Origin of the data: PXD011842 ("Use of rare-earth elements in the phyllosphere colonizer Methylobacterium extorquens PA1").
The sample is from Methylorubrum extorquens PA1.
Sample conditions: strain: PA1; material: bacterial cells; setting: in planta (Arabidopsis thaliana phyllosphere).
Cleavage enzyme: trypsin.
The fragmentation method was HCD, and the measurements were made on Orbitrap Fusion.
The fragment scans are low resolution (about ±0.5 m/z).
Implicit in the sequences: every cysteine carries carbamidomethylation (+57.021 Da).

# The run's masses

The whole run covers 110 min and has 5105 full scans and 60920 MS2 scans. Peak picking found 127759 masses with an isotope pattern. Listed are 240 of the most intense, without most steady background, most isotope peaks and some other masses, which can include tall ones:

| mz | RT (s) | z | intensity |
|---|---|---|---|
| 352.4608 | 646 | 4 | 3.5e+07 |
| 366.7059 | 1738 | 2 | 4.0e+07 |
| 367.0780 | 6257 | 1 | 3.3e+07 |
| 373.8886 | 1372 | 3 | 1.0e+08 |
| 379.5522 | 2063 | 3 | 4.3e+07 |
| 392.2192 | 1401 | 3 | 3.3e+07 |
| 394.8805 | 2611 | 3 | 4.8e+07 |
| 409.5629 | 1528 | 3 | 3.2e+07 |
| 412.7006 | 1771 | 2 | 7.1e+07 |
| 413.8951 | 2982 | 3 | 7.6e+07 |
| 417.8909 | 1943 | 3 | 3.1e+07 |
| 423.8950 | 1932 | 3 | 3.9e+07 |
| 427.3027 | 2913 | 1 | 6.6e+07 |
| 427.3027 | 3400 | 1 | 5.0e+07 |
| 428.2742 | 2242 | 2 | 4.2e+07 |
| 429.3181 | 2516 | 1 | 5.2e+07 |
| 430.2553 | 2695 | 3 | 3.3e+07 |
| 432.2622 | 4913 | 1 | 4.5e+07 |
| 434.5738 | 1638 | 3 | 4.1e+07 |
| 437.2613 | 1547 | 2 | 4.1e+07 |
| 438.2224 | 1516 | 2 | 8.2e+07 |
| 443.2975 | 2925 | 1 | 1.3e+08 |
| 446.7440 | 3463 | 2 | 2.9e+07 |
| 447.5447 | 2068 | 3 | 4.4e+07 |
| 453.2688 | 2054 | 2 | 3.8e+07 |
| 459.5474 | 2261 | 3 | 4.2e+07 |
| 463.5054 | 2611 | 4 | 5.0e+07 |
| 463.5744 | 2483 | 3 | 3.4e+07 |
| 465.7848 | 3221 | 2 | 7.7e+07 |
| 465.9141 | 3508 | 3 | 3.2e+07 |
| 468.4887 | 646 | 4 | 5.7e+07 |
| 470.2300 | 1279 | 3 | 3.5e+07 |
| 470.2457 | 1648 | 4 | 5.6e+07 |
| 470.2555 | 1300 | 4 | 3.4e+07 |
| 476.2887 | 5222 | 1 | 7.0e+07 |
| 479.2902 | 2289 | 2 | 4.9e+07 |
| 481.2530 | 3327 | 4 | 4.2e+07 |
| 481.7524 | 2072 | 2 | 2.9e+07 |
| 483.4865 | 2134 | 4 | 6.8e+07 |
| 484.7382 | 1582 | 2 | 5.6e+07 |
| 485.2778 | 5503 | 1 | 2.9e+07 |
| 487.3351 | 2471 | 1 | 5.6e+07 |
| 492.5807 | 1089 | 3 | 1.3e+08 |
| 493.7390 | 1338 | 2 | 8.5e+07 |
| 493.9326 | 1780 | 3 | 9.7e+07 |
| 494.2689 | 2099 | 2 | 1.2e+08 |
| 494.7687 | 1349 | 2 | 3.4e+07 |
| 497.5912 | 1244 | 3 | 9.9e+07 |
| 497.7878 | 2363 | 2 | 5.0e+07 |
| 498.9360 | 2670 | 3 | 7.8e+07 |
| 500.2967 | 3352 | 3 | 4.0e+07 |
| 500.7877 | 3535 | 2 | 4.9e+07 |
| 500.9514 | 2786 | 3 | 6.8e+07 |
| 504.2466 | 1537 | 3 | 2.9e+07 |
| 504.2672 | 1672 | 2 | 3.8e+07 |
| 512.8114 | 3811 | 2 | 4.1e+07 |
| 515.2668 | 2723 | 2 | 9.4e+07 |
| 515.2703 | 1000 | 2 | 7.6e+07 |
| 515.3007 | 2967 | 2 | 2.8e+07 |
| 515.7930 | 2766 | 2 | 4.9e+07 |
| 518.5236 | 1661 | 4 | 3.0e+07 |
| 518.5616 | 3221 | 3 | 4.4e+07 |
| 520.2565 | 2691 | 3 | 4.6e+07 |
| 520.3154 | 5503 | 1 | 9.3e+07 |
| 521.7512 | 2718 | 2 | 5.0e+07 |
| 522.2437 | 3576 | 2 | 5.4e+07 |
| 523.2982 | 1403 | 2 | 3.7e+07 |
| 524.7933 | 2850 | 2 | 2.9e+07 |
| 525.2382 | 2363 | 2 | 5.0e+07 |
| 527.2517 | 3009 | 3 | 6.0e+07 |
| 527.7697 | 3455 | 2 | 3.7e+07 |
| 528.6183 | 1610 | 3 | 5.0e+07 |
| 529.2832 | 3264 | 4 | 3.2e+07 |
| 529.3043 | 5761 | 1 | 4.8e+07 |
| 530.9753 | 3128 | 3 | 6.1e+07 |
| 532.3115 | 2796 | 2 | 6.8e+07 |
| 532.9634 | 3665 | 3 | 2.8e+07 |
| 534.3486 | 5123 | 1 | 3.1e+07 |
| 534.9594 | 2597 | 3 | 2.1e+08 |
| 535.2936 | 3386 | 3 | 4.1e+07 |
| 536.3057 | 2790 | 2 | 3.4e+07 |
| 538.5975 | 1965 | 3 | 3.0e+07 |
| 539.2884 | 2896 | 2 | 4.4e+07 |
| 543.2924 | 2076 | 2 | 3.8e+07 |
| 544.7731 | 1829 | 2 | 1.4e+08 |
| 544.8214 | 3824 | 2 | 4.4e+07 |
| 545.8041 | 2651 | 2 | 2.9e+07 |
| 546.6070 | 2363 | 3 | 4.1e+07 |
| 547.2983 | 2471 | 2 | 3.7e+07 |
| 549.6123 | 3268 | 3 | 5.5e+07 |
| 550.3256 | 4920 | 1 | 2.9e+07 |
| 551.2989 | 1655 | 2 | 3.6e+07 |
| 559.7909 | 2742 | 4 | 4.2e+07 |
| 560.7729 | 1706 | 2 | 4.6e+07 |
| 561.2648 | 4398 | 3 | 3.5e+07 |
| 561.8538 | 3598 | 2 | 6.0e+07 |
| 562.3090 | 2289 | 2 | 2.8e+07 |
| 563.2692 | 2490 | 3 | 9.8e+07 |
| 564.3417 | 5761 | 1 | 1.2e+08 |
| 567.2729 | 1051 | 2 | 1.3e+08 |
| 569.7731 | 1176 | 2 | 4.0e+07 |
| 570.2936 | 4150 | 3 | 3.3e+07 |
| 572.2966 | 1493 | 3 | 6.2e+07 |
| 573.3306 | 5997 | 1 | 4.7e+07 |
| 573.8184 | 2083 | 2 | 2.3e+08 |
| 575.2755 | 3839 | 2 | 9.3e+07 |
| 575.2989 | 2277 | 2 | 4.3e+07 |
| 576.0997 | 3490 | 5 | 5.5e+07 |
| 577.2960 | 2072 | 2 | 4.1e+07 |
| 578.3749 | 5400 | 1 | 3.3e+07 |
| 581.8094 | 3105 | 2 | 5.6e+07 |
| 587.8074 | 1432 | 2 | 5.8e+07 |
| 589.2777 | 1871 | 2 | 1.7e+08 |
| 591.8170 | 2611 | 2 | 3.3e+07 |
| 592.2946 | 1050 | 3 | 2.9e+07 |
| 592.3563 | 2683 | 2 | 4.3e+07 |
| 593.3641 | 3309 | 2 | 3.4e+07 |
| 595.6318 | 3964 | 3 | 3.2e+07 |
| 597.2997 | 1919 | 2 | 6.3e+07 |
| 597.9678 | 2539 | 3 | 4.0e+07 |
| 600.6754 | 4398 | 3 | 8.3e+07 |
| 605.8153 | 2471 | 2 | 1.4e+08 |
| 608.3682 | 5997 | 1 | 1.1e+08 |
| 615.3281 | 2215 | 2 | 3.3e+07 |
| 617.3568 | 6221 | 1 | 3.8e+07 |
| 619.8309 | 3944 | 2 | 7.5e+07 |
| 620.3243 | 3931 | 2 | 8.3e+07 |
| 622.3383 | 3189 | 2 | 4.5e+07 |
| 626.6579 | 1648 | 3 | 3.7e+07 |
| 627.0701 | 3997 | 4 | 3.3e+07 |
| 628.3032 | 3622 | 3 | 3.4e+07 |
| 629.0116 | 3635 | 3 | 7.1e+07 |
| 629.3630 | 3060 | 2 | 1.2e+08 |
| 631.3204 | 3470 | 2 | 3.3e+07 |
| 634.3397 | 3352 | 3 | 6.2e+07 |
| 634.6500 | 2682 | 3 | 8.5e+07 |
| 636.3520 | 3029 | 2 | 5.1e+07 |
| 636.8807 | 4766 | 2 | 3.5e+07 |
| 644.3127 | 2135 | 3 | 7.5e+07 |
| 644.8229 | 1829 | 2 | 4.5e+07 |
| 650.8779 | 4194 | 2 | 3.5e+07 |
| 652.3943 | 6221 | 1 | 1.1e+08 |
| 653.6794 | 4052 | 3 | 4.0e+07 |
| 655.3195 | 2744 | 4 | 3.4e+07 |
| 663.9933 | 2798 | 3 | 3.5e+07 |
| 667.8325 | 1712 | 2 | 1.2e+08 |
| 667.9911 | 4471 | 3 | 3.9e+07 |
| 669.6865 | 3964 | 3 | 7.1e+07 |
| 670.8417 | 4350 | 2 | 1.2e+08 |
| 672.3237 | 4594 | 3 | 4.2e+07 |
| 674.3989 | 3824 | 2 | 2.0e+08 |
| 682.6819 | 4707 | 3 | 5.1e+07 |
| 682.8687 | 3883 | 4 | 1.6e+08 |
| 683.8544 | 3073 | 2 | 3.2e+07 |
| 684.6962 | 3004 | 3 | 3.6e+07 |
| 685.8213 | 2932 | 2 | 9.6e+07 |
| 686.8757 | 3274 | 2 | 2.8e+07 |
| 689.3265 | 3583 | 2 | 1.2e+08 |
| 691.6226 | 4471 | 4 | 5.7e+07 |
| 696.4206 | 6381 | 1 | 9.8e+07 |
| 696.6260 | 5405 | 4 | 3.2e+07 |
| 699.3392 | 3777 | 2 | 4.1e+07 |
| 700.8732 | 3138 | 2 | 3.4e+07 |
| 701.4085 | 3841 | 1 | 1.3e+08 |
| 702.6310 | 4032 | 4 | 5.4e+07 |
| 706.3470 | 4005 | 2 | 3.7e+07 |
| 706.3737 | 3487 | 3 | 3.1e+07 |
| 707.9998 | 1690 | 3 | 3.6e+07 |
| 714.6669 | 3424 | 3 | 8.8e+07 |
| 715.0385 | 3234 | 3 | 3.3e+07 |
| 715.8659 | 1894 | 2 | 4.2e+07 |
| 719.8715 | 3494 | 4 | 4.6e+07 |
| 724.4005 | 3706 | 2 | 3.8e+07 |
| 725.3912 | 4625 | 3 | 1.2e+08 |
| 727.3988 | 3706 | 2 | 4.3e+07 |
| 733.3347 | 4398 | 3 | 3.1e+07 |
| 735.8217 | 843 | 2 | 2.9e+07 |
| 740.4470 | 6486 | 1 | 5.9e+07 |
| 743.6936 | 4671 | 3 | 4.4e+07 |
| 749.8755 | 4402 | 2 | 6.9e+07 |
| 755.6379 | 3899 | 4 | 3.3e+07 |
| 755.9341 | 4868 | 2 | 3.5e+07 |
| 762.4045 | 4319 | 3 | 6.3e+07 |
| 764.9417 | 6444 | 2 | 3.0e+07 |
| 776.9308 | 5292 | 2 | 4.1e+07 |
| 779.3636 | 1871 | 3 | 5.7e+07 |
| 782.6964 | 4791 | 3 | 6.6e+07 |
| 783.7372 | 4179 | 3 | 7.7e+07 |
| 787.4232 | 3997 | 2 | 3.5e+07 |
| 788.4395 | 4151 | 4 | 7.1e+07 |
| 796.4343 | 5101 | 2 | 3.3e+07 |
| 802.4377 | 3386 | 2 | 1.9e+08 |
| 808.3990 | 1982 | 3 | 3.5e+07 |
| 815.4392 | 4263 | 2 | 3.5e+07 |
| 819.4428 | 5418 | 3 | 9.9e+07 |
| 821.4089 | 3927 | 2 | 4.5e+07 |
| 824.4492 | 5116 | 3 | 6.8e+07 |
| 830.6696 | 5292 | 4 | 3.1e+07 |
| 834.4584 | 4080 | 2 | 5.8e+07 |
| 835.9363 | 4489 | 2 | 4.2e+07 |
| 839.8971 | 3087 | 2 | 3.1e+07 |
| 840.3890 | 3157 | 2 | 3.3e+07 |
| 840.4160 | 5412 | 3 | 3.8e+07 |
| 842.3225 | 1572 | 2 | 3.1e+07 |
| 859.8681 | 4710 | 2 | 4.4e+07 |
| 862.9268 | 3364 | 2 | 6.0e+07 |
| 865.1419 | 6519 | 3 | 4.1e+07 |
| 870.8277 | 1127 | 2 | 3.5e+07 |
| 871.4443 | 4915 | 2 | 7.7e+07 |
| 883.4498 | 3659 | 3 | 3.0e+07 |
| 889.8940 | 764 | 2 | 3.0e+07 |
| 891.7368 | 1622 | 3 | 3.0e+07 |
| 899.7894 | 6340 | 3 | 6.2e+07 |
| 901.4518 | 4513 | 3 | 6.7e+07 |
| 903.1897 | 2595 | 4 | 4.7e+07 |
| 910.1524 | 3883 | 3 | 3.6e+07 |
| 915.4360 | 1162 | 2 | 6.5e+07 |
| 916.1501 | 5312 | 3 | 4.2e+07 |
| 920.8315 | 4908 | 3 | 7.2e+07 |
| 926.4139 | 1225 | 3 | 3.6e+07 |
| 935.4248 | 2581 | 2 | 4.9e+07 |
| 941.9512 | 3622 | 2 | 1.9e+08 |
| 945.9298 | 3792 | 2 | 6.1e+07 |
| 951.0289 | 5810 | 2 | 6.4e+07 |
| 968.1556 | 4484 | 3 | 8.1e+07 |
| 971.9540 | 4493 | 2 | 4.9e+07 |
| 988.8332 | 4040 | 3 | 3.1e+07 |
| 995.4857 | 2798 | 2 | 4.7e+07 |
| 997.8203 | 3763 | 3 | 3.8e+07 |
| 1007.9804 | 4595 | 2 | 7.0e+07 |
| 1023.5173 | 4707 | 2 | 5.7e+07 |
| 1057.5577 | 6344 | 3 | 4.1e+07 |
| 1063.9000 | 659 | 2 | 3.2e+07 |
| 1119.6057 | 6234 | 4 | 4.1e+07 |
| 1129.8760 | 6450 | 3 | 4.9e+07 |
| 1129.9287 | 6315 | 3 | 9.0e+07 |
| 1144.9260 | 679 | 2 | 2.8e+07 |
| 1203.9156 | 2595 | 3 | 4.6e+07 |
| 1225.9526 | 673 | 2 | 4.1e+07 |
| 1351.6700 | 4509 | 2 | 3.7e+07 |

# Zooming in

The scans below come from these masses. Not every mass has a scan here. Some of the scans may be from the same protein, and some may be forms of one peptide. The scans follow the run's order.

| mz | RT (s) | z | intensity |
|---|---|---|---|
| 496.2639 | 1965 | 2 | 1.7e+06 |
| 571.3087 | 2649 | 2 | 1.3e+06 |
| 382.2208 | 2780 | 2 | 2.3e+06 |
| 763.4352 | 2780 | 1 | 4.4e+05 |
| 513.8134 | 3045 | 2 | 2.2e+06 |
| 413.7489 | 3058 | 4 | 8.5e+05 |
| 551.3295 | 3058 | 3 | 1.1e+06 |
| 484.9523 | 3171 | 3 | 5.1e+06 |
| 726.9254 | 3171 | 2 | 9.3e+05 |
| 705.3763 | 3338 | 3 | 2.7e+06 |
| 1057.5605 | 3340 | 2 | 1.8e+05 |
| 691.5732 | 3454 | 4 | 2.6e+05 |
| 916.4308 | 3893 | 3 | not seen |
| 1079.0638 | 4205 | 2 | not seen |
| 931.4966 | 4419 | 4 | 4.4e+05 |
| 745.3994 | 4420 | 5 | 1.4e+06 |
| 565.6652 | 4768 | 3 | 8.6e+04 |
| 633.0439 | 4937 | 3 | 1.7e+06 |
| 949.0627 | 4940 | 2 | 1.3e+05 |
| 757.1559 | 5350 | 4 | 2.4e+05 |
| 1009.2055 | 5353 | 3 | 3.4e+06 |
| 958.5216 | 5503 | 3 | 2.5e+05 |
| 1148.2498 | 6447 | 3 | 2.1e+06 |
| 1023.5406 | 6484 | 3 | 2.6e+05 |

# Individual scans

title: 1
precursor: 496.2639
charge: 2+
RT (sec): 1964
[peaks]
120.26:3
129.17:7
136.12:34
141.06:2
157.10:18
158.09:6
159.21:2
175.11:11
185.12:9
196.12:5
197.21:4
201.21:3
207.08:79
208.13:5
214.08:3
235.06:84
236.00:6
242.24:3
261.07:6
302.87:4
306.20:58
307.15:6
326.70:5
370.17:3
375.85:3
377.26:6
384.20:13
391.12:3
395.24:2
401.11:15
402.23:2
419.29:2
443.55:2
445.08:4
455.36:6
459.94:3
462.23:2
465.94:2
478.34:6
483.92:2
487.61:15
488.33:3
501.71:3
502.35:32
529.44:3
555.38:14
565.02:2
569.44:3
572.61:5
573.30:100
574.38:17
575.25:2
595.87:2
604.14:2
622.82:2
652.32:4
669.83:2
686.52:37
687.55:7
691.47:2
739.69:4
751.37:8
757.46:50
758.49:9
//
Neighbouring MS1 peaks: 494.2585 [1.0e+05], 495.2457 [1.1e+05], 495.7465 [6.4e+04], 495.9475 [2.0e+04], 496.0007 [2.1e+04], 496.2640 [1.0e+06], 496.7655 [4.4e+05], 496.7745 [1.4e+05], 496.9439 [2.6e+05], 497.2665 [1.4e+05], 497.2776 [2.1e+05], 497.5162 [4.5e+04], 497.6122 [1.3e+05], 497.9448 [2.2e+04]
Candidate: AYAIATPER
Assignment confidence: near certain
From: Tripartite tricarboxylate transporter substrate binding protein BugD (Mchl_1516, B7KS22, Methylorubrum extorquens)
Ions assigned: 136.12 -> imm Y, 157.10 -> y1-H2O, 175.11 -> y1, 207.08 -> a2, 235.06 -> b2, 306.20 -> b3, 384.20 -> y3-NH3, 401.11 -> y3, 402.23 -> y3 iso1, 419.29 -> b4, 487.61 -> precursor-H2O++, 502.35 -> y4, 555.38 -> y5-H2O, 573.30 -> y5, 574.38 -> y5 iso1, 686.52 -> y6, 687.55 -> y6 iso1, 757.46 -> y7, 758.49 -> y7 iso1

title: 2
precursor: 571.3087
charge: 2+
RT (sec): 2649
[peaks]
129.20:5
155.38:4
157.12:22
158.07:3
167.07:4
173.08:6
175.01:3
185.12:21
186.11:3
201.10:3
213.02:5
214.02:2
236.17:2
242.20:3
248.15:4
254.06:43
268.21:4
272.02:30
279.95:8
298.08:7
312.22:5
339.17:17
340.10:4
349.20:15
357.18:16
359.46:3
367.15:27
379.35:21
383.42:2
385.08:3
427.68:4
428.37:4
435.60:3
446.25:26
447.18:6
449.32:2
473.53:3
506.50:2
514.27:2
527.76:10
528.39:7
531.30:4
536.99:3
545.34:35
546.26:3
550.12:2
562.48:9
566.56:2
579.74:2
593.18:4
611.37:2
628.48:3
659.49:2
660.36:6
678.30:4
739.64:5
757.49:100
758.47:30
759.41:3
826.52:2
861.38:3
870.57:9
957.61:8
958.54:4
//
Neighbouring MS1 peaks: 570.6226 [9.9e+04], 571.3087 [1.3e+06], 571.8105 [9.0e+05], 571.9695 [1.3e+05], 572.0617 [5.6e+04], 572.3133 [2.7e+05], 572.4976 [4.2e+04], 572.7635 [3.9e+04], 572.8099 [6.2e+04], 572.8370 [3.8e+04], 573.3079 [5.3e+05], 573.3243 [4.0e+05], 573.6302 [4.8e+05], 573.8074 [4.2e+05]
Candidate: SPSLPDVPTTK
Assignment confidence: near certain
From: Tripartite tricarboxylate transporter substrate binding protein BugD (Mchl_1516, B7KS22, Methylorubrum extorquens)
Ions assigned: 129.20 -> y1-H2O, 157.12 -> a2, 167.07 -> b2-H2O, 185.12 -> b2, 248.15 -> y2, 254.06 -> b3-H2O, 272.02 -> b3, 349.20 -> y3, 357.18 -> a4, 367.15 -> b4-H2O, 379.35 -> y7++, 446.25 -> y4, 447.18 -> y4 iso1, 527.76 -> y10++, 545.34 -> y5, 546.26 -> y5 iso1, 562.48 -> precursor-H2O++, 660.36 -> y6, 678.30 -> b7-H2O, 757.49 -> y7, 758.47 -> y7 iso1, 870.57 -> y8, 957.61 -> y9, 958.54 -> y9 iso1

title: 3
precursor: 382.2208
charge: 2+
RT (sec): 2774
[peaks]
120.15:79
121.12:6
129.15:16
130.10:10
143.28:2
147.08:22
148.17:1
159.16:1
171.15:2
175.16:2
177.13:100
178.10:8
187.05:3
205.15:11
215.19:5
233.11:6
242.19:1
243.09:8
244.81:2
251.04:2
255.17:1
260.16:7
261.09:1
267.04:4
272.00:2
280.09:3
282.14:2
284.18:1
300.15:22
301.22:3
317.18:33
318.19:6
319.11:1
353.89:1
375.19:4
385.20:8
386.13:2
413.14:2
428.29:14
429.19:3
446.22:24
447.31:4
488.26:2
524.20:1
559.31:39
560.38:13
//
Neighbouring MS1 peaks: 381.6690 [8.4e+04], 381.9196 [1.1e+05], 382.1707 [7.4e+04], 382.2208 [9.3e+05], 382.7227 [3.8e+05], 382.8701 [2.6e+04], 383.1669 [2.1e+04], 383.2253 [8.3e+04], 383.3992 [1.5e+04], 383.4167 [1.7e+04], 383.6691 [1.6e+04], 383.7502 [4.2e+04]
Candidate: GFIEGLK
Assignment confidence: near certain
From: Tripartite tricarboxylate transporter substrate binding protein BugD (Mchl_1516, B7KS22, Methylorubrum extorquens)
Ions assigned: 120.15 -> imm F, 129.15 -> y1-H2O, 147.08 -> y1, 177.13 -> a2, 187.05 -> b2-H2O, 205.15 -> b2, 243.09 -> y2-NH3, 260.16 -> y2, 300.15 -> b3-H2O or y3-NH3, 317.18 -> y3, 318.19 -> b3, 428.29 -> y4-H2O, 446.22 -> y4, 559.31 -> y5, 560.38 -> y5 iso1

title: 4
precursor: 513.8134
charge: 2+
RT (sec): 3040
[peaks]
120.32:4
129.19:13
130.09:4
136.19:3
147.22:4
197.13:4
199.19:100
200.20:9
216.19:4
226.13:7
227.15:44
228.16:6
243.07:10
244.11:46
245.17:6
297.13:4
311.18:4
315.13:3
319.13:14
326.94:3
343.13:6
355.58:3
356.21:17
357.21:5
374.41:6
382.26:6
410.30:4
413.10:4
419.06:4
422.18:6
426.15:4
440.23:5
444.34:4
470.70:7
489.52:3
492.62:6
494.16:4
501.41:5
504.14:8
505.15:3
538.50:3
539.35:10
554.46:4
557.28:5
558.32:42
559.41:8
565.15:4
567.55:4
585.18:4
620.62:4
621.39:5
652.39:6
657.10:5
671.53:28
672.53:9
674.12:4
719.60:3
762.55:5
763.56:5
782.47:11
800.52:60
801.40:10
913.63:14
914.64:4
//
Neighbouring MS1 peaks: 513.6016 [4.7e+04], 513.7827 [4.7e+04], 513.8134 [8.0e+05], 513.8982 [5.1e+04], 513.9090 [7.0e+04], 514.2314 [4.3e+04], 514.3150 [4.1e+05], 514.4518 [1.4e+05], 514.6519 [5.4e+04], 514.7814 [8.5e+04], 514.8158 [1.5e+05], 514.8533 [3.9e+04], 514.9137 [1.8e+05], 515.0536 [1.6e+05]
Candidate: ILELGGTVPK
Assignment confidence: near certain
From: Tripartite tricarboxylate transporter substrate binding protein BugD (Mchl_1516, B7KS22, Methylorubrum extorquens)
Ions assigned: 129.19 -> y1-H2O, 147.22 -> y1, 199.19 -> a2, 226.13 -> y2-H2O, 227.15 -> b2, 244.11 -> y2, 343.13 -> y3, 356.21 -> b3, 357.21 -> b3 iso1, 444.34 -> y4, 501.41 -> y5, 558.32 -> y6, 559.41 -> y6 iso1, 671.53 -> y7, 672.53 -> y7 iso1, 782.47 -> y8-H2O, 800.52 -> y8, 801.40 -> y8 iso1, 913.63 -> y9, 914.64 -> y9 iso1

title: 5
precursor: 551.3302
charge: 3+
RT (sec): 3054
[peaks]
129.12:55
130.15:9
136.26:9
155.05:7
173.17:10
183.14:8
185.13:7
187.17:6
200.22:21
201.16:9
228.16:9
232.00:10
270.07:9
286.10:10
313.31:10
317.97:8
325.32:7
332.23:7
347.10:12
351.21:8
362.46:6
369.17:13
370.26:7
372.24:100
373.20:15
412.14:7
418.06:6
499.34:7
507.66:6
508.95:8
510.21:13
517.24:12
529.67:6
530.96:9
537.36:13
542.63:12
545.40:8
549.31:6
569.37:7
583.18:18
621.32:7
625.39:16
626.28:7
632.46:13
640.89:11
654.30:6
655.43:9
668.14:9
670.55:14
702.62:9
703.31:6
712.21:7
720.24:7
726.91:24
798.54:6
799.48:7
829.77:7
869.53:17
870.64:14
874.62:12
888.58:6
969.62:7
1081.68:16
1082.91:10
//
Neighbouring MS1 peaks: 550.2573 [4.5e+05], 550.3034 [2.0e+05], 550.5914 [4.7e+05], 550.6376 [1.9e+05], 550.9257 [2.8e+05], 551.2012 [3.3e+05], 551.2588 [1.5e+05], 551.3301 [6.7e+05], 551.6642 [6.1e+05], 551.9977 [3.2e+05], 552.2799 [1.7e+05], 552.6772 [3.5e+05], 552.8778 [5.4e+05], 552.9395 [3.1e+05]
Candidate: AKLVAALDAALKDPGAK
Assignment confidence: near certain
From: Tripartite tricarboxylate transporter substrate binding protein BugD (Mchl_1516, B7KS22, Methylorubrum extorquens)
Ions assigned: 129.12 -> y1-H2O, 183.14 -> b2-NH3, 200.22 -> b2, 313.31 -> b3, 372.24 -> y4, 373.20 -> y4 iso1, 537.36 -> b6-NH3, 640.89 -> b13++, 670.55 -> y14++, 726.91 -> y15++, 799.48 -> y8, 1081.68 -> y11-NH3

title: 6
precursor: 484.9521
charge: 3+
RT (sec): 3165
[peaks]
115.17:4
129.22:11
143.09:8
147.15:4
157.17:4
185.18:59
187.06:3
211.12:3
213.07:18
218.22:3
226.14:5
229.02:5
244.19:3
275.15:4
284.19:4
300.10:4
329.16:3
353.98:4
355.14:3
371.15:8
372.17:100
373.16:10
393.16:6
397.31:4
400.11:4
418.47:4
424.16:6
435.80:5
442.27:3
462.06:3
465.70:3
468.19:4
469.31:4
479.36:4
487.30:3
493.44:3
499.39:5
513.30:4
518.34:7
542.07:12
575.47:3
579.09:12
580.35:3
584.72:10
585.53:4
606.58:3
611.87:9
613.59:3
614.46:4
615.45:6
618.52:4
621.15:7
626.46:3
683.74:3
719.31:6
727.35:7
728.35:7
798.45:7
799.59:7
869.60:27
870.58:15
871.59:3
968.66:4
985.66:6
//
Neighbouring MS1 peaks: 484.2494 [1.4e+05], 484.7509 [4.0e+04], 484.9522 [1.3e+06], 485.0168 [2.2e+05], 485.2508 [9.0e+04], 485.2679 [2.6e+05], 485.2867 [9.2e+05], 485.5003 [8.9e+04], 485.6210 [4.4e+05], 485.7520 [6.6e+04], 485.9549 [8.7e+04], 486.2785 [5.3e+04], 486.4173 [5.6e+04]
Candidate: LVAALDAALKDPGAK
Assignment confidence: near certain
From: Tripartite tricarboxylate transporter substrate binding protein BugD (Mchl_1516, B7KS22, Methylorubrum extorquens)
Ions assigned: 129.22 -> y1-H2O, 147.15 -> y1, 185.18 -> a2, 213.07 -> b2, 218.22 -> y2, 275.15 -> y3, 284.19 -> b3, 372.17 -> y4, 373.16 -> y4 iso1, 435.80 -> y9++, 469.31 -> y5-H2O, 487.30 -> y5, 493.44 -> y10++, 611.87 -> y13-H2O++, 615.45 -> y6, 618.52 -> b13++, 621.15 -> y13++, 728.35 -> y7, 799.59 -> y8, 985.66 -> y10

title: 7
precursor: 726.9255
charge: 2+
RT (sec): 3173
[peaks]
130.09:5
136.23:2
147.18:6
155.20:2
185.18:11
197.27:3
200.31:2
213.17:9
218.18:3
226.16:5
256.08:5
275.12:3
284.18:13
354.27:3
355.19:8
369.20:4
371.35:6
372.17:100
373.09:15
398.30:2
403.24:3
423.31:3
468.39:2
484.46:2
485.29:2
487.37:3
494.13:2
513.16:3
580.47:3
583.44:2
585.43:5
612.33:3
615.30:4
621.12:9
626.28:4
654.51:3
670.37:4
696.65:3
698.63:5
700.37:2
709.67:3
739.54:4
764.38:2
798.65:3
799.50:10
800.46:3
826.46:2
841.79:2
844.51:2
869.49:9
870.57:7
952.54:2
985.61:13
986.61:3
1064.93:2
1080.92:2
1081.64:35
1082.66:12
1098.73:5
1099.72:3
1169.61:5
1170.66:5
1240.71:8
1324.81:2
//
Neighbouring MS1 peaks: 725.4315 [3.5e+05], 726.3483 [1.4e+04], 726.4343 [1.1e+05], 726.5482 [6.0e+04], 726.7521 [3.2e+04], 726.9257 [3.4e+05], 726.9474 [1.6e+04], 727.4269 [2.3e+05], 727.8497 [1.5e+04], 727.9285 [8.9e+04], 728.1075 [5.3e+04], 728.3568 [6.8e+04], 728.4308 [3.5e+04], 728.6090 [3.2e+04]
The same neutral mass as scan 6, in a different charge state and at about the same time. Shared peaks include scan 6's y2, y3, y4, y5, y6, y8, y10 and y13++.
Candidate: LVAALDAALKDPGAK
Assignment confidence: near certain
From: Tripartite tricarboxylate transporter substrate binding protein BugD (Mchl_1516, B7KS22, Methylorubrum extorquens)
Ions assigned: 130.09 -> y1-NH3, 147.18 -> y1, 185.18 -> a2, 213.17 -> b2, 218.18 -> y2, 256.08 -> a3, 275.12 -> y3, 284.18 -> b3, 354.27 -> y4-H2O, 355.19 -> b4, 372.17 -> y4, 373.09 -> y4 iso1, 468.39 -> b5, 487.37 -> y5, 583.44 -> b6, 585.43 -> y12++, 615.30 -> y6, 621.12 -> y13++, 654.51 -> b7, 670.37 -> y14++, 799.50 -> y8, 800.46 -> y8 iso1, 985.61 -> y10, 986.61 -> y10 iso1, 1081.64 -> b11, 1082.66 -> b11 iso1, 1098.73 -> y11, 1099.72 -> y11 iso1, 1169.61 -> y12, 1240.71 -> y13

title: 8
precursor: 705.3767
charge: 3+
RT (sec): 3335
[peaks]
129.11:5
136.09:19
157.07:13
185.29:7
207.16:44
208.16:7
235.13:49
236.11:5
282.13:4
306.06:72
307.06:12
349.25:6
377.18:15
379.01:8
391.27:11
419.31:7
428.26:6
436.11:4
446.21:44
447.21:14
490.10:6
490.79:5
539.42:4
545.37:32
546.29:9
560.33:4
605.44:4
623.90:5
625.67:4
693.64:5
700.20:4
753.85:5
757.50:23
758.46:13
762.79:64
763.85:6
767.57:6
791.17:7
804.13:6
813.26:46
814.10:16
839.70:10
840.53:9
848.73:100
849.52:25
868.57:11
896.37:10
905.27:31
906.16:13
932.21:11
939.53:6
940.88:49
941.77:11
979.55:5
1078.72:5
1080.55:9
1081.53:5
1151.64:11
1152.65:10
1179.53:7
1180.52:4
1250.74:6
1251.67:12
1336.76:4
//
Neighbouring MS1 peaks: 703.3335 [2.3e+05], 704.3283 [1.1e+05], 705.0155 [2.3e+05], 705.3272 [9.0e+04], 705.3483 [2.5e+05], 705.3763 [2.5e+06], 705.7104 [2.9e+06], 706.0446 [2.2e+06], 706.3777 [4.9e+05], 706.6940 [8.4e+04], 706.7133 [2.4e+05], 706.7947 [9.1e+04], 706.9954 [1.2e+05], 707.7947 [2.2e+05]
Compared with scan 2, this peptide measures about 972.51 Da heavier. The peaks in common include scan 2's y3, y4, y5 and y7.
Candidate: AYAIATPERSPSLPDVPTTK
Assignment confidence: near certain
From: Tripartite tricarboxylate transporter substrate binding protein BugD (Mchl_1516, B7KS22, Methylorubrum extorquens)
Ions assigned: 129.11 -> y1-H2O, 136.09 -> imm Y, 207.16 -> a2, 235.13 -> b2, 306.06 -> b3, 349.25 -> y3, 391.27 -> a4, 419.31 -> b4, 428.26 -> y4-H2O, 446.21 -> y4, 447.21 -> y4 iso1, 490.10 -> b5, 545.37 -> y5, 546.29 -> y5 iso1, 757.50 -> y7, 758.46 -> y7 iso1, 762.79 -> y14++, 804.13 -> y15-H2O++, 813.26 -> y15++, 839.70 -> y16-H2O++, 848.73 -> y16++, 896.37 -> y17-H2O++ or y17-NH3++, 905.27 -> y17++, 939.53 -> y9-H2O, 940.88 -> y18++

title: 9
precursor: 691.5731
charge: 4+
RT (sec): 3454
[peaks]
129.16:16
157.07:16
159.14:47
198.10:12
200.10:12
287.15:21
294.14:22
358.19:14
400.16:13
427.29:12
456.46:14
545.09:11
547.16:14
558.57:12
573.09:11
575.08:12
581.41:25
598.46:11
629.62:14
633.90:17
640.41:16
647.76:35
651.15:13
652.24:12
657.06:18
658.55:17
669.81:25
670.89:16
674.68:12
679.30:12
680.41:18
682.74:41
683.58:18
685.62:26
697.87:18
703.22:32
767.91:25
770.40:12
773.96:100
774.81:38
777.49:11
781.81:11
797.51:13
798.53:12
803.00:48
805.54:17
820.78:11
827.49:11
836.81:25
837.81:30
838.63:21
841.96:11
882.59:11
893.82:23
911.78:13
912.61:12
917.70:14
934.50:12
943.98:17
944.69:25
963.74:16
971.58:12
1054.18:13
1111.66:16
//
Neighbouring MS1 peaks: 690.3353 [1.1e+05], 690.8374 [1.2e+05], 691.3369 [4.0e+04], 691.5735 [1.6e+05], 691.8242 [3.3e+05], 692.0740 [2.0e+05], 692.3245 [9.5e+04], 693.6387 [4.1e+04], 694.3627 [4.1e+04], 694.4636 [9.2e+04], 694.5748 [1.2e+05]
Candidate: ASQASPDGYTIMM(+15.99)GHMGTHGAAPALFK
Assignment confidence: toss-up
Other candidates: ASQASPDGYTIM(+15.99)MGHMGTHGAAPALFK - toss-up; ASQASPDGYTIMMGHM(+15.99)GTHGAAPALFK - long shot
The doubt is over which residue is modified.
From: Tripartite tricarboxylate transporter substrate binding protein BugD (Mchl_1516, B7KS22, Methylorubrum extorquens)
Ions assigned (top candidate): 129.16 -> y1-H2O, 159.14 -> b2, 287.15 -> b3, 294.14 -> y2, 358.19 -> b4, 456.46 -> y9++, 669.81 -> y13++, 685.62 -> b13++, 697.87 -> y14++, 703.22 -> y20+++, 803.00 -> y23+++, 836.81 -> y16++, 893.82 -> y17++, 943.98 -> y18++, 1054.18 -> y20++, 1111.66 -> y21++

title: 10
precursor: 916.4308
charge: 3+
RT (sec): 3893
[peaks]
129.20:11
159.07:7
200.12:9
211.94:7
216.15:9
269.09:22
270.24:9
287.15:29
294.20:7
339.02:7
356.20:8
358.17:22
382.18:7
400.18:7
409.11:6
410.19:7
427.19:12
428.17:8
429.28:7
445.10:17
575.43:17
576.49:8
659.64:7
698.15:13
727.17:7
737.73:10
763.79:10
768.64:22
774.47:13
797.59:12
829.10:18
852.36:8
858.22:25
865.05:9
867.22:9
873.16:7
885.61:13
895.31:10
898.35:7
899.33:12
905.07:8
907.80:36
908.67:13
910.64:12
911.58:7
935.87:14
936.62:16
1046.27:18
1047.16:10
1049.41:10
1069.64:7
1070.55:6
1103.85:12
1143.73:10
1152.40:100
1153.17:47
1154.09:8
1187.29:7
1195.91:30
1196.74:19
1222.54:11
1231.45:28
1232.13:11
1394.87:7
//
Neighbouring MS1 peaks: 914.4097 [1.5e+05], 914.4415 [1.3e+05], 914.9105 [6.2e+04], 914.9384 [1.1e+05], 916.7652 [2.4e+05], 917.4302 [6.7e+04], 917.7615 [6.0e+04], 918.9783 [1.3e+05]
Candidate: ASQASPDGYTIMMGHMGTHGAAPALFK
Assignment confidence: near certain
From: Tripartite tricarboxylate transporter substrate binding protein BugD (Mchl_1516, B7KS22, Methylorubrum extorquens)
Ions assigned: 129.20 -> y1-H2O, 159.07 -> b2, 269.09 -> b3-H2O, 287.15 -> b3, 294.20 -> y2, 358.17 -> b4, 427.19 -> b5-H2O, 445.10 -> b5, 575.43 -> y5, 576.49 -> y5 iso1, 698.15 -> y14++, 763.79 -> y15++, 768.64 -> y22+++, 774.47 -> y8, 797.59 -> y23+++, 829.10 -> y16++, 885.61 -> y17++, 935.87 -> y18++, 1046.27 -> y20++, 1069.64 -> y11, 1103.85 -> y21++, 1152.40 -> y22++, 1195.91 -> y23++, 1222.54 -> b12, 1231.45 -> y24++, 1394.87 -> y14

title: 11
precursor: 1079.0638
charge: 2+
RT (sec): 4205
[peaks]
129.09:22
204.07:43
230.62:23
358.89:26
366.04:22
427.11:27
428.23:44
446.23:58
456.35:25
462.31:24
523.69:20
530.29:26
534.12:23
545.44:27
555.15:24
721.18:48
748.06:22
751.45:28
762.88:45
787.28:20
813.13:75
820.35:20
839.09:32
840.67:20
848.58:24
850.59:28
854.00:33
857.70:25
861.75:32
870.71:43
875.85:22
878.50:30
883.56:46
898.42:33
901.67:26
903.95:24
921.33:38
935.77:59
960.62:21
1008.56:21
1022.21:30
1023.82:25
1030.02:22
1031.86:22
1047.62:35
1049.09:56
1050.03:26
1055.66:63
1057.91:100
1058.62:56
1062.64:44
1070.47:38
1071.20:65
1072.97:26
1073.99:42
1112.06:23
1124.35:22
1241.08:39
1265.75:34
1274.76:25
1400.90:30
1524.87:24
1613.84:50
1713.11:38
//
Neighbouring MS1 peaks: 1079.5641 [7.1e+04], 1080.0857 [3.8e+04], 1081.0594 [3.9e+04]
Candidate: (+43.01)-AYAIATPERSPSLPDVPTTK
Assignment confidence: long shot
From: Tripartite tricarboxylate transporter substrate binding protein BugD (Mchl_1516, B7KS22, Methylorubrum extorquens), if the peptide is right
Ions assigned: 129.09 -> y1-H2O, 446.23 -> y4, 462.31 -> b4, 545.44 -> y5, 762.88 -> y14++, 813.13 -> y15++, 848.58 -> y16++, 870.71 -> y8, 1022.21 -> y19++, 1070.47 -> precursor-H2O++, 1400.90 -> b13

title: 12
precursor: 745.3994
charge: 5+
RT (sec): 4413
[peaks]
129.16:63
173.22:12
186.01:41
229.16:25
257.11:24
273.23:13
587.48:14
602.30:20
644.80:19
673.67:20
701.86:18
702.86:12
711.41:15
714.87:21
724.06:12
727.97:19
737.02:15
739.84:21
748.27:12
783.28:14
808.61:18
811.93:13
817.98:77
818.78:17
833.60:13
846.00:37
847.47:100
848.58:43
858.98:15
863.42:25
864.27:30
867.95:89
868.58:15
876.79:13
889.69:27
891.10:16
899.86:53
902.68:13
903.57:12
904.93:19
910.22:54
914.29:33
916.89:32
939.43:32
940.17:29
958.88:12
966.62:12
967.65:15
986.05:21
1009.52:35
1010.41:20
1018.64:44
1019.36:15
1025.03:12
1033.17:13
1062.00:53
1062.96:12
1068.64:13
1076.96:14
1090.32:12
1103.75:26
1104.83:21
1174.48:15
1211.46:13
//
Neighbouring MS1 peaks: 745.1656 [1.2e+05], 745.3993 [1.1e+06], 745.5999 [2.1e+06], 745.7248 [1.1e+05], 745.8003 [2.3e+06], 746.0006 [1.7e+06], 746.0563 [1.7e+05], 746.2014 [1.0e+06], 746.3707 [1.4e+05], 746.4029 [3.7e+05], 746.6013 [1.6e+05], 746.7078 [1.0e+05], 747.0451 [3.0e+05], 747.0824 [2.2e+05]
Candidate: AGGASINQAHAGVGSVSHSTGVLFDSIVGAKPTLVVYR
Assignment confidence: very likely
From: Tripartite tricarboxylate transporter substrate binding protein BugD (Mchl_1516, B7KS22, Methylorubrum extorquens)
Ions assigned: 129.16 -> b2, 186.01 -> b3, 229.16 -> a4 or b6++, 257.11 -> b4, 847.47 -> y7, 848.58 -> y7 iso1, 889.69 -> y16++, 916.89 -> b30+++, 939.43 -> y17++ or y28+++, 967.65 -> y18++, 1062.00 -> y20++, 1103.75 -> y10 or b24++

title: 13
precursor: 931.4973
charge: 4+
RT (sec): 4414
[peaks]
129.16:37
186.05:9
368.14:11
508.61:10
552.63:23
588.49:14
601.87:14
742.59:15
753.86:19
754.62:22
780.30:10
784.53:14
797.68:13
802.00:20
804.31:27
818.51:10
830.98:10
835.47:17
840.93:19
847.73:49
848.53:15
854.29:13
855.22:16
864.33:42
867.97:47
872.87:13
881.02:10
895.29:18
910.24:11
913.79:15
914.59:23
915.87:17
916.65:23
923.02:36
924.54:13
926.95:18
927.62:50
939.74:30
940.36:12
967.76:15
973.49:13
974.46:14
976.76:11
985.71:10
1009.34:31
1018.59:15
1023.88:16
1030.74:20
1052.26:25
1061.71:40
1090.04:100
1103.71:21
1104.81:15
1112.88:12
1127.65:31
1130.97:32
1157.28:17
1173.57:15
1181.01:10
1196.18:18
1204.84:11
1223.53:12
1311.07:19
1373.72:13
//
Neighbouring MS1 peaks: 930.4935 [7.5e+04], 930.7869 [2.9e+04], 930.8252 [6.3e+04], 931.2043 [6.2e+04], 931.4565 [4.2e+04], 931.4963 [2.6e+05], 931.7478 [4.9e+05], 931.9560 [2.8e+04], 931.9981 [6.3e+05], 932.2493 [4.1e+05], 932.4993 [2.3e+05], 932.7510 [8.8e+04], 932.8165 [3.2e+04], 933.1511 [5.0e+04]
The same neutral mass as scan 12, at another charge and at about the same time. Recurring here: that scan's b2, b3, y7, y18++ and y20++.
Candidate: AGGASINQAHAGVGSVSHSTGVLFDSIVGAKPTLVVYR
Assignment confidence: very likely
From: Tripartite tricarboxylate transporter substrate binding protein BugD (Mchl_1516, B7KS22, Methylorubrum extorquens)
Ions assigned: 129.16 -> b2, 186.05 -> b3, 552.63 -> y10++, 847.73 -> y7, 848.53 -> y7 iso1, 967.76 -> y18++, 973.49 -> b22++, 1009.34 -> y30+++ or y19-H2O++, 1061.71 -> y20++, 1090.04 -> y32+++, 1103.71 -> y10 or b24++, 1127.65 -> y33+++, 1173.57 -> b14-H2O or y22++, 1204.84 -> b26++, 1223.53 -> y23++, 1311.07 -> b28++, 1373.72 -> y27++

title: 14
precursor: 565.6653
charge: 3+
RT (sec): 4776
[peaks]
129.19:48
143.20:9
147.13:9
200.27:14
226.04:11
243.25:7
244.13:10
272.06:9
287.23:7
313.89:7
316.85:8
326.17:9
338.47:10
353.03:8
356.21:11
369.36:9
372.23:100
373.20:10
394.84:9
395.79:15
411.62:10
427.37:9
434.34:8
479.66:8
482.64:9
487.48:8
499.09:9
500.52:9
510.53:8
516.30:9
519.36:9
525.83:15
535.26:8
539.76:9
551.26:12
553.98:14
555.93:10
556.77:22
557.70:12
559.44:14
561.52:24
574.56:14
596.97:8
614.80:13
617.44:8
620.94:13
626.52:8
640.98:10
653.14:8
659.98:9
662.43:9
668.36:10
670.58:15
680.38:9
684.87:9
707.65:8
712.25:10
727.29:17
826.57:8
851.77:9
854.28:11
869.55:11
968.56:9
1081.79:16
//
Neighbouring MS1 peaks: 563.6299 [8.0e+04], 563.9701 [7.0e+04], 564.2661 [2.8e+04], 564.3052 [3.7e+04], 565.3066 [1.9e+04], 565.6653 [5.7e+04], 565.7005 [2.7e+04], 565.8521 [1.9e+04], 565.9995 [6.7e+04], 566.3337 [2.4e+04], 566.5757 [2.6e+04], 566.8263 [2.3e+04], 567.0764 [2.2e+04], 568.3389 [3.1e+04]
Candidate: (+43.01)-AKLVAALDAALKDPGAK
Assignment confidence: toss-up
From: Tripartite tricarboxylate transporter substrate binding protein BugD (Mchl_1516, B7KS22, Methylorubrum extorquens), if the peptide is right
Ions assigned: 129.19 -> y1-H2O, 147.13 -> y1, 226.04 -> b2-NH3, 243.25 -> b2, 244.13 -> y5++, 356.21 -> b3, 372.23 -> y4, 373.20 -> y4 iso1, 620.94 -> y13++, 662.43 -> b13++, 670.58 -> y14++, 727.29 -> y15++

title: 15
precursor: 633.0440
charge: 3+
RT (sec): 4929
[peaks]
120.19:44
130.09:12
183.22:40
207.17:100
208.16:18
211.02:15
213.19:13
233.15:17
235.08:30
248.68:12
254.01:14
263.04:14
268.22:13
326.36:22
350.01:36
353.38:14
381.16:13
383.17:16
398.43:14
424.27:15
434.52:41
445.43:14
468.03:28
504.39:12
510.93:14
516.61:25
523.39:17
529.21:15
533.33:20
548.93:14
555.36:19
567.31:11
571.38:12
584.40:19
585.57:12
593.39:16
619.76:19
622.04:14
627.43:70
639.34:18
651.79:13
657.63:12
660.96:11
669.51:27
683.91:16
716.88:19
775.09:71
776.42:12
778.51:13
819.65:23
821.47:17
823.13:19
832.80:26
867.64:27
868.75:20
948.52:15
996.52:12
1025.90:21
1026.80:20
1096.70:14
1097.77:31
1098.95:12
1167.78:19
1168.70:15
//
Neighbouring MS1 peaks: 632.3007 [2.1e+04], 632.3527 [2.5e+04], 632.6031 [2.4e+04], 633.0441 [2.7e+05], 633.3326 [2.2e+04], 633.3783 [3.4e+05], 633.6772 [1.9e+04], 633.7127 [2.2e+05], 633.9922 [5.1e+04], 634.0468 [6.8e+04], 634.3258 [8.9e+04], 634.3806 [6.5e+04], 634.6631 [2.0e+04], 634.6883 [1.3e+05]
Candidate: SFDPIGLAAGTPIVIVAKK
Assignment confidence: near certain
From: Tripartite tricarboxylate transporter substrate binding protein BugD (Mchl_1516, B7KS22, Methylorubrum extorquens)
Ions assigned: 120.19 -> imm F, 130.09 -> y1-NH3, 207.17 -> a2, 235.08 -> b2, 350.01 -> b3, 434.52 -> y8++, 445.43 -> y4, 548.93 -> y11++, 555.36 -> y17+++ or b12-H2O++, 584.40 -> y12++, 627.43 -> precursor-H2O+++, 657.63 -> y6, 669.51 -> y14++, 776.42 -> b16++, 867.64 -> y8, 1096.70 -> y11, 1167.78 -> y12, 1168.70 -> y12 iso1

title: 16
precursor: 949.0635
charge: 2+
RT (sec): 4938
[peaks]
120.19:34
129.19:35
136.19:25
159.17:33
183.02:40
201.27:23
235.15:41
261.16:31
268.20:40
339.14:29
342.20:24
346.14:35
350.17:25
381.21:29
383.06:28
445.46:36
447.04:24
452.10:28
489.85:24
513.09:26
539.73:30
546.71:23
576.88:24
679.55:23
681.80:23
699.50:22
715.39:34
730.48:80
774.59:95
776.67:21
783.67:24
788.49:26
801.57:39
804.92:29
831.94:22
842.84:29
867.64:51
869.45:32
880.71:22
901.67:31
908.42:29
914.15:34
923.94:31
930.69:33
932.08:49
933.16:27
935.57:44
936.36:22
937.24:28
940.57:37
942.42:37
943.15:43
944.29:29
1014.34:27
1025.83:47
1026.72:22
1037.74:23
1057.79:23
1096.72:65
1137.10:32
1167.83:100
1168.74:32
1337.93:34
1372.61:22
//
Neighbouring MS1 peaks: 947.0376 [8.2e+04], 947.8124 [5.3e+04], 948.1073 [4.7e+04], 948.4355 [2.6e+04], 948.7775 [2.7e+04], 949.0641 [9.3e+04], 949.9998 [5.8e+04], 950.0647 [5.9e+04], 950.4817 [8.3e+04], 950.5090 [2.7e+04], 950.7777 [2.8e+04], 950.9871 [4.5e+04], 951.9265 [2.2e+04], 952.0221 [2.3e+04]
The same neutral mass as scan 15, in a different charge state and at about the same time. Recurring here: that scan's b2, b3, y4, y8, y11 and y12.
Candidate: SFDPIGLAAGTPIVIVAKK
Assignment confidence: near certain
From: Tripartite tricarboxylate transporter substrate binding protein BugD (Mchl_1516, B7KS22, Methylorubrum extorquens)
Ions assigned: 120.19 -> imm F, 129.19 -> y1-H2O, 235.15 -> b2, 350.17 -> b3, 445.46 -> y4, 730.48 -> b7, 774.59 -> y16++, 801.57 -> b8, 867.64 -> y8, 1025.83 -> y10, 1026.72 -> y10 iso1, 1096.72 -> y11, 1167.83 -> y12, 1168.74 -> y12 iso1, 1337.93 -> y14

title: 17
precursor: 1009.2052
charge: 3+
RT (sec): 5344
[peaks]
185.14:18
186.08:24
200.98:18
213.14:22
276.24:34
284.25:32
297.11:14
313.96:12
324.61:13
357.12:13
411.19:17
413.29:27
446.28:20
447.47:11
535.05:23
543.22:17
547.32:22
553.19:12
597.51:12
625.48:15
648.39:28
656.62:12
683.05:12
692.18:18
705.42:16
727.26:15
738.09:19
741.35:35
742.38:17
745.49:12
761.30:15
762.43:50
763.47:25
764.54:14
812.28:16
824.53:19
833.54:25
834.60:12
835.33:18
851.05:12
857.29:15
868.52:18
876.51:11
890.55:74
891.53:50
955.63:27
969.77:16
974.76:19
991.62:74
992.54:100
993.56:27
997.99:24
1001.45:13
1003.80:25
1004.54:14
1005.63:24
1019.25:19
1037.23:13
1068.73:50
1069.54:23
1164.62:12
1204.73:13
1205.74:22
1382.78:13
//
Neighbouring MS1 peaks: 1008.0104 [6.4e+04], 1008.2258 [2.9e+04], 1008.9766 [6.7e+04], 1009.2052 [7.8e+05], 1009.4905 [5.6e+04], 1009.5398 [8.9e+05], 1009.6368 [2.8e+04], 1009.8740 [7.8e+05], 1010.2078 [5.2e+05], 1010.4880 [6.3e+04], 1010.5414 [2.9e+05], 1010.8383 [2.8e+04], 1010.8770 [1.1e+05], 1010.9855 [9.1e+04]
Candidate: IVAEPMSQVLGQQVVIENVTGAGGTTGITR
Assignment confidence: near certain
From: Tripartite tricarboxylate transporter substrate binding protein BugD (Mchl_1516, B7KS22, Methylorubrum extorquens)
Ions assigned: 185.14 -> a2, 213.14 -> b2, 276.24 -> y2, 284.25 -> b3, 413.29 -> b4, 446.28 -> y4, 547.32 -> y5, 648.39 -> y6, 705.42 -> y7, 762.43 -> y8, 763.47 -> y8 iso1, 833.54 -> y9, 834.60 -> y9 iso1, 890.55 -> y10, 891.53 -> y10 iso1, 955.63 -> b9, 991.62 -> y11, 1068.73 -> b20++, 1204.73 -> y13

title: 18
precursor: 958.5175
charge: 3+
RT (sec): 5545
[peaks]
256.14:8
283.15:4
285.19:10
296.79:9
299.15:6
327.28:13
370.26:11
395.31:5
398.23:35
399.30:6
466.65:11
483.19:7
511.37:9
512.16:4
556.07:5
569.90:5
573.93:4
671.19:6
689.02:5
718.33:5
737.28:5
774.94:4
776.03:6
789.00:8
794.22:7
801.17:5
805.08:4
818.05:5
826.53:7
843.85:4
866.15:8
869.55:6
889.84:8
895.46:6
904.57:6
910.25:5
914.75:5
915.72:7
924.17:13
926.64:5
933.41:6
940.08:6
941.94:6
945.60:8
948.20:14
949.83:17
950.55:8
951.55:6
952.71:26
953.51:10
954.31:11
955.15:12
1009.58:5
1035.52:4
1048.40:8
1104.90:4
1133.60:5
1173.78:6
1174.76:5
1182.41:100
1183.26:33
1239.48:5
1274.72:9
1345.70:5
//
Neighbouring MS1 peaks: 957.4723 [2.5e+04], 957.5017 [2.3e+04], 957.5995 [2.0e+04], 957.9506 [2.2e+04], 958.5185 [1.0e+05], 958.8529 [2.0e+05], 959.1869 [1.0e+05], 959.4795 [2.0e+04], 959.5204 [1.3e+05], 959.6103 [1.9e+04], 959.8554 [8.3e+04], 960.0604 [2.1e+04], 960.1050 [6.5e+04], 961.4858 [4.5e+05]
Candidate: AIAAALPATAQTLLVDTYLTDREAASAR
Assignment confidence: very likely
From: Cupin domain-containing protein (KEC54_09635, A0AAX3WNI5, Methylorubrum extorquens)
Ions assigned: 256.14 -> b3, 327.28 -> b4, 370.26 -> a5, 398.23 -> b5, 399.30 -> b5 iso1, 511.37 -> b6, 948.20 -> y17++, 949.83 -> b19++, 952.71 -> precursor-H2O+++, 1133.60 -> y21++, 1182.41 -> y22++

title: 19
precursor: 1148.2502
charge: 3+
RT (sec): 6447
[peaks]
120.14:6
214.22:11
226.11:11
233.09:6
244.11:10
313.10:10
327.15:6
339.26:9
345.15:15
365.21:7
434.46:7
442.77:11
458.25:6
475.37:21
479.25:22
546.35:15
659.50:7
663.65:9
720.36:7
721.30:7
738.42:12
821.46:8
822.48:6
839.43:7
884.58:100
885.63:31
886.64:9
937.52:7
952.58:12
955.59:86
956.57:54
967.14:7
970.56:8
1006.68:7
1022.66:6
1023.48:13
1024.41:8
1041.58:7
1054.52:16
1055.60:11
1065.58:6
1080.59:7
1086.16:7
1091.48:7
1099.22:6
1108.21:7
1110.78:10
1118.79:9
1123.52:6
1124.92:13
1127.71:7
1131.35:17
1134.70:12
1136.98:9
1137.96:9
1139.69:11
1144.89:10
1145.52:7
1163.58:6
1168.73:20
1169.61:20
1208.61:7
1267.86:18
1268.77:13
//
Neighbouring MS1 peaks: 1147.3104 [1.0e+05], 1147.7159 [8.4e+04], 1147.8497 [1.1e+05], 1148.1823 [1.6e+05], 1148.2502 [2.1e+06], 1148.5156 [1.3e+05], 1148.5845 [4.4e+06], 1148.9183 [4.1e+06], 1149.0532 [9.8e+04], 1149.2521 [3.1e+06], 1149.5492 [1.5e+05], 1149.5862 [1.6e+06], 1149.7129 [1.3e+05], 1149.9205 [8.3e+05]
Candidate: GTGPALNDLMAGQVDFMTDQIVNVAPQIAGGTIK
Assignment confidence: very likely
From: Tripartite tricarboxylate transporter substrate binding protein BugD (Mchl_1516, B7KS22, Methylorubrum extorquens)
Ions assigned: 120.14 -> imm F, 313.10 -> b4, 442.77 -> y9++, 458.25 -> y5-NH3, 475.37 -> y5, 479.25 -> b6-H2O, 546.35 -> y6, 659.50 -> y7, 821.46 -> b9-H2O, 839.43 -> b9, 884.58 -> y9, 885.63 -> y9 iso1, 937.52 -> y10-H2O, 952.58 -> b10-H2O, 955.59 -> y10, 956.57 -> y10 iso1, 970.56 -> b10, 1041.58 -> b11, 1080.59 -> b12-H2O, 1137.96 -> b22++, 1168.73 -> y12, 1208.61 -> b13-H2O, 1267.86 -> y13, 1268.77 -> y13 iso1

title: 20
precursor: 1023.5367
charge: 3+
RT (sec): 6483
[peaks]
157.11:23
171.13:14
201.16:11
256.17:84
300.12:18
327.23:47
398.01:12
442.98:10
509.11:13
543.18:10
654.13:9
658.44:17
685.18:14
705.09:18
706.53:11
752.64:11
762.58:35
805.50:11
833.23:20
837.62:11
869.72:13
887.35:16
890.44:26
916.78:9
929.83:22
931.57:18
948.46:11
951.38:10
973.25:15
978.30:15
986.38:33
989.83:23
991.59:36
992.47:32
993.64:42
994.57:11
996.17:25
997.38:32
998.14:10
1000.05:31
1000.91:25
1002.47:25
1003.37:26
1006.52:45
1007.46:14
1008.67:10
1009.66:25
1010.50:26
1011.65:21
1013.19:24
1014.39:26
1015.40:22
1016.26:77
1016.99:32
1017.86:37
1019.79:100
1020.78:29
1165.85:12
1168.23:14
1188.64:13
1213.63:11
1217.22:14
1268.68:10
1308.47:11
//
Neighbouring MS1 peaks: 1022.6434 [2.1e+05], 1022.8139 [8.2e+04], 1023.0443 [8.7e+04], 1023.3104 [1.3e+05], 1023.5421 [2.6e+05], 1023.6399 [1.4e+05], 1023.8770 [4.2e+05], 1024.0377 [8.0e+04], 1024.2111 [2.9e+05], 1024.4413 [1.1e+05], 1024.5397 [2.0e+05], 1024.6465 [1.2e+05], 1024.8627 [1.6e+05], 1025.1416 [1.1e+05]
Candidate: (+43.01)-IVAEPMSQVLGQQVVIENVTGAGGTTGITR
Assignment confidence: toss-up
From: Tripartite tricarboxylate transporter substrate binding protein BugD (Mchl_1516, B7KS22, Methylorubrum extorquens), if the peptide is right
Ions assigned: 157.11 -> b1, 256.17 -> b2, 327.23 -> b3, 762.58 -> y8, 887.35 -> y18++, 890.44 -> y10, 951.38 -> y19++, 991.59 -> y11, 1017.86 -> precursor-H2O+++, 1268.68 -> a12

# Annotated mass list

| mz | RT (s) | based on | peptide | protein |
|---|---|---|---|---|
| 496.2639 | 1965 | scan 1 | AYAIATPER | Tripartite tricarboxylate transporter substrate binding protein BugD (B7KS22) |
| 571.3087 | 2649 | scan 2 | SPSLPDVPTTK | Tripartite tricarboxylate transporter substrate binding protein BugD (B7KS22) |
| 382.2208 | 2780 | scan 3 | GFIEGLK | Tripartite tricarboxylate transporter substrate binding protein BugD (B7KS22) |
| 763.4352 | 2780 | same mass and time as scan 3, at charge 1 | GFIEGLK | Tripartite tricarboxylate transporter substrate binding protein BugD (B7KS22) |
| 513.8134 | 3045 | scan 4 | ILELGGTVPK | Tripartite tricarboxylate transporter substrate binding protein BugD (B7KS22) |
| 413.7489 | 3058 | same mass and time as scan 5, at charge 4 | AKLVAALDAALKDPGAK | Tripartite tricarboxylate transporter substrate binding protein BugD (B7KS22) |
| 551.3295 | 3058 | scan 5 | AKLVAALDAALKDPGAK | Tripartite tricarboxylate transporter substrate binding protein BugD (B7KS22) |
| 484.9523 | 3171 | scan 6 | LVAALDAALKDPGAK | Tripartite tricarboxylate transporter substrate binding protein BugD (B7KS22) |
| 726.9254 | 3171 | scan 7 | LVAALDAALKDPGAK | Tripartite tricarboxylate transporter substrate binding protein BugD (B7KS22) |
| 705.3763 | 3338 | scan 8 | AYAIATPERSPSLPDVPTTK | Tripartite tricarboxylate transporter substrate binding protein BugD (B7KS22) |
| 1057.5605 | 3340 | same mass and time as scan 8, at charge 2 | AYAIATPERSPSLPDVPTTK | Tripartite tricarboxylate transporter substrate binding protein BugD (B7KS22) |
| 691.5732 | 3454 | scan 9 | ASQASPDGYTIMM(+15.99)GHMGTHGAAPALFK (site uncertain) | Tripartite tricarboxylate transporter substrate binding protein BugD (B7KS22) |
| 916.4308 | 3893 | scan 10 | ASQASPDGYTIMMGHMGTHGAAPALFK | Tripartite tricarboxylate transporter substrate binding protein BugD (B7KS22) |
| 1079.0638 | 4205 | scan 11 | (+43.01)-AYAIATPERSPSLPDVPTTK (only a guess) | Tripartite tricarboxylate transporter substrate binding protein BugD (B7KS22), if the peptide is right |
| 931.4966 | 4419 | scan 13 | AGGASINQAHAGVGSVSHSTGVLFDSIVGAKPTLVVYR | Tripartite tricarboxylate transporter substrate binding protein BugD (B7KS22) |
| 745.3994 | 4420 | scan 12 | AGGASINQAHAGVGSVSHSTGVLFDSIVGAKPTLVVYR | Tripartite tricarboxylate transporter substrate binding protein BugD (B7KS22) |
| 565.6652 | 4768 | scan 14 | (+43.01)-AKLVAALDAALKDPGAK (only a guess) | Tripartite tricarboxylate transporter substrate binding protein BugD (B7KS22), if the peptide is right |
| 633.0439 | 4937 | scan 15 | SFDPIGLAAGTPIVIVAKK | Tripartite tricarboxylate transporter substrate binding protein BugD (B7KS22) |
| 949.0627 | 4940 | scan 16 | SFDPIGLAAGTPIVIVAKK | Tripartite tricarboxylate transporter substrate binding protein BugD (B7KS22) |
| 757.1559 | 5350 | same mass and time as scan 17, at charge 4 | IVAEPMSQVLGQQVVIENVTGAGGTTGITR | Tripartite tricarboxylate transporter substrate binding protein BugD (B7KS22) |
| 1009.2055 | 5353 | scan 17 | IVAEPMSQVLGQQVVIENVTGAGGTTGITR | Tripartite tricarboxylate transporter substrate binding protein BugD (B7KS22) |
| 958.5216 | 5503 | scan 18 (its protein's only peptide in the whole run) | AIAAALPATAQTLLVDTYLTDREAASAR | Cupin domain-containing protein (A0AAX3WNI5) (rests on one peptide) |
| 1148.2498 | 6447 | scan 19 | GTGPALNDLMAGQVDFMTDQIVNVAPQIAGGTIK | Tripartite tricarboxylate transporter substrate binding protein BugD (B7KS22) |
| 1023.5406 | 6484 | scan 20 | (+43.01)-IVAEPMSQVLGQQVVIENVTGAGGTTGITR (only a guess) | Tripartite tricarboxylate transporter substrate binding protein BugD (B7KS22), if the peptide is right |

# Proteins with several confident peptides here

- Scans 1, 2, 3, 4, 5, 6, 7, 8, 9, 10, 12, 13, 15, 16, 17 and 19: 12 peptides of Tripartite tricarboxylate transporter substrate binding protein BugD (Mchl_1516, B7KS22, Methylorubrum extorquens). These scans cover residues 46-102, 111-129, 138-236, 263-279 and 282-291 of its 323 residues. Scans 11, 14 and 20 may belong here too.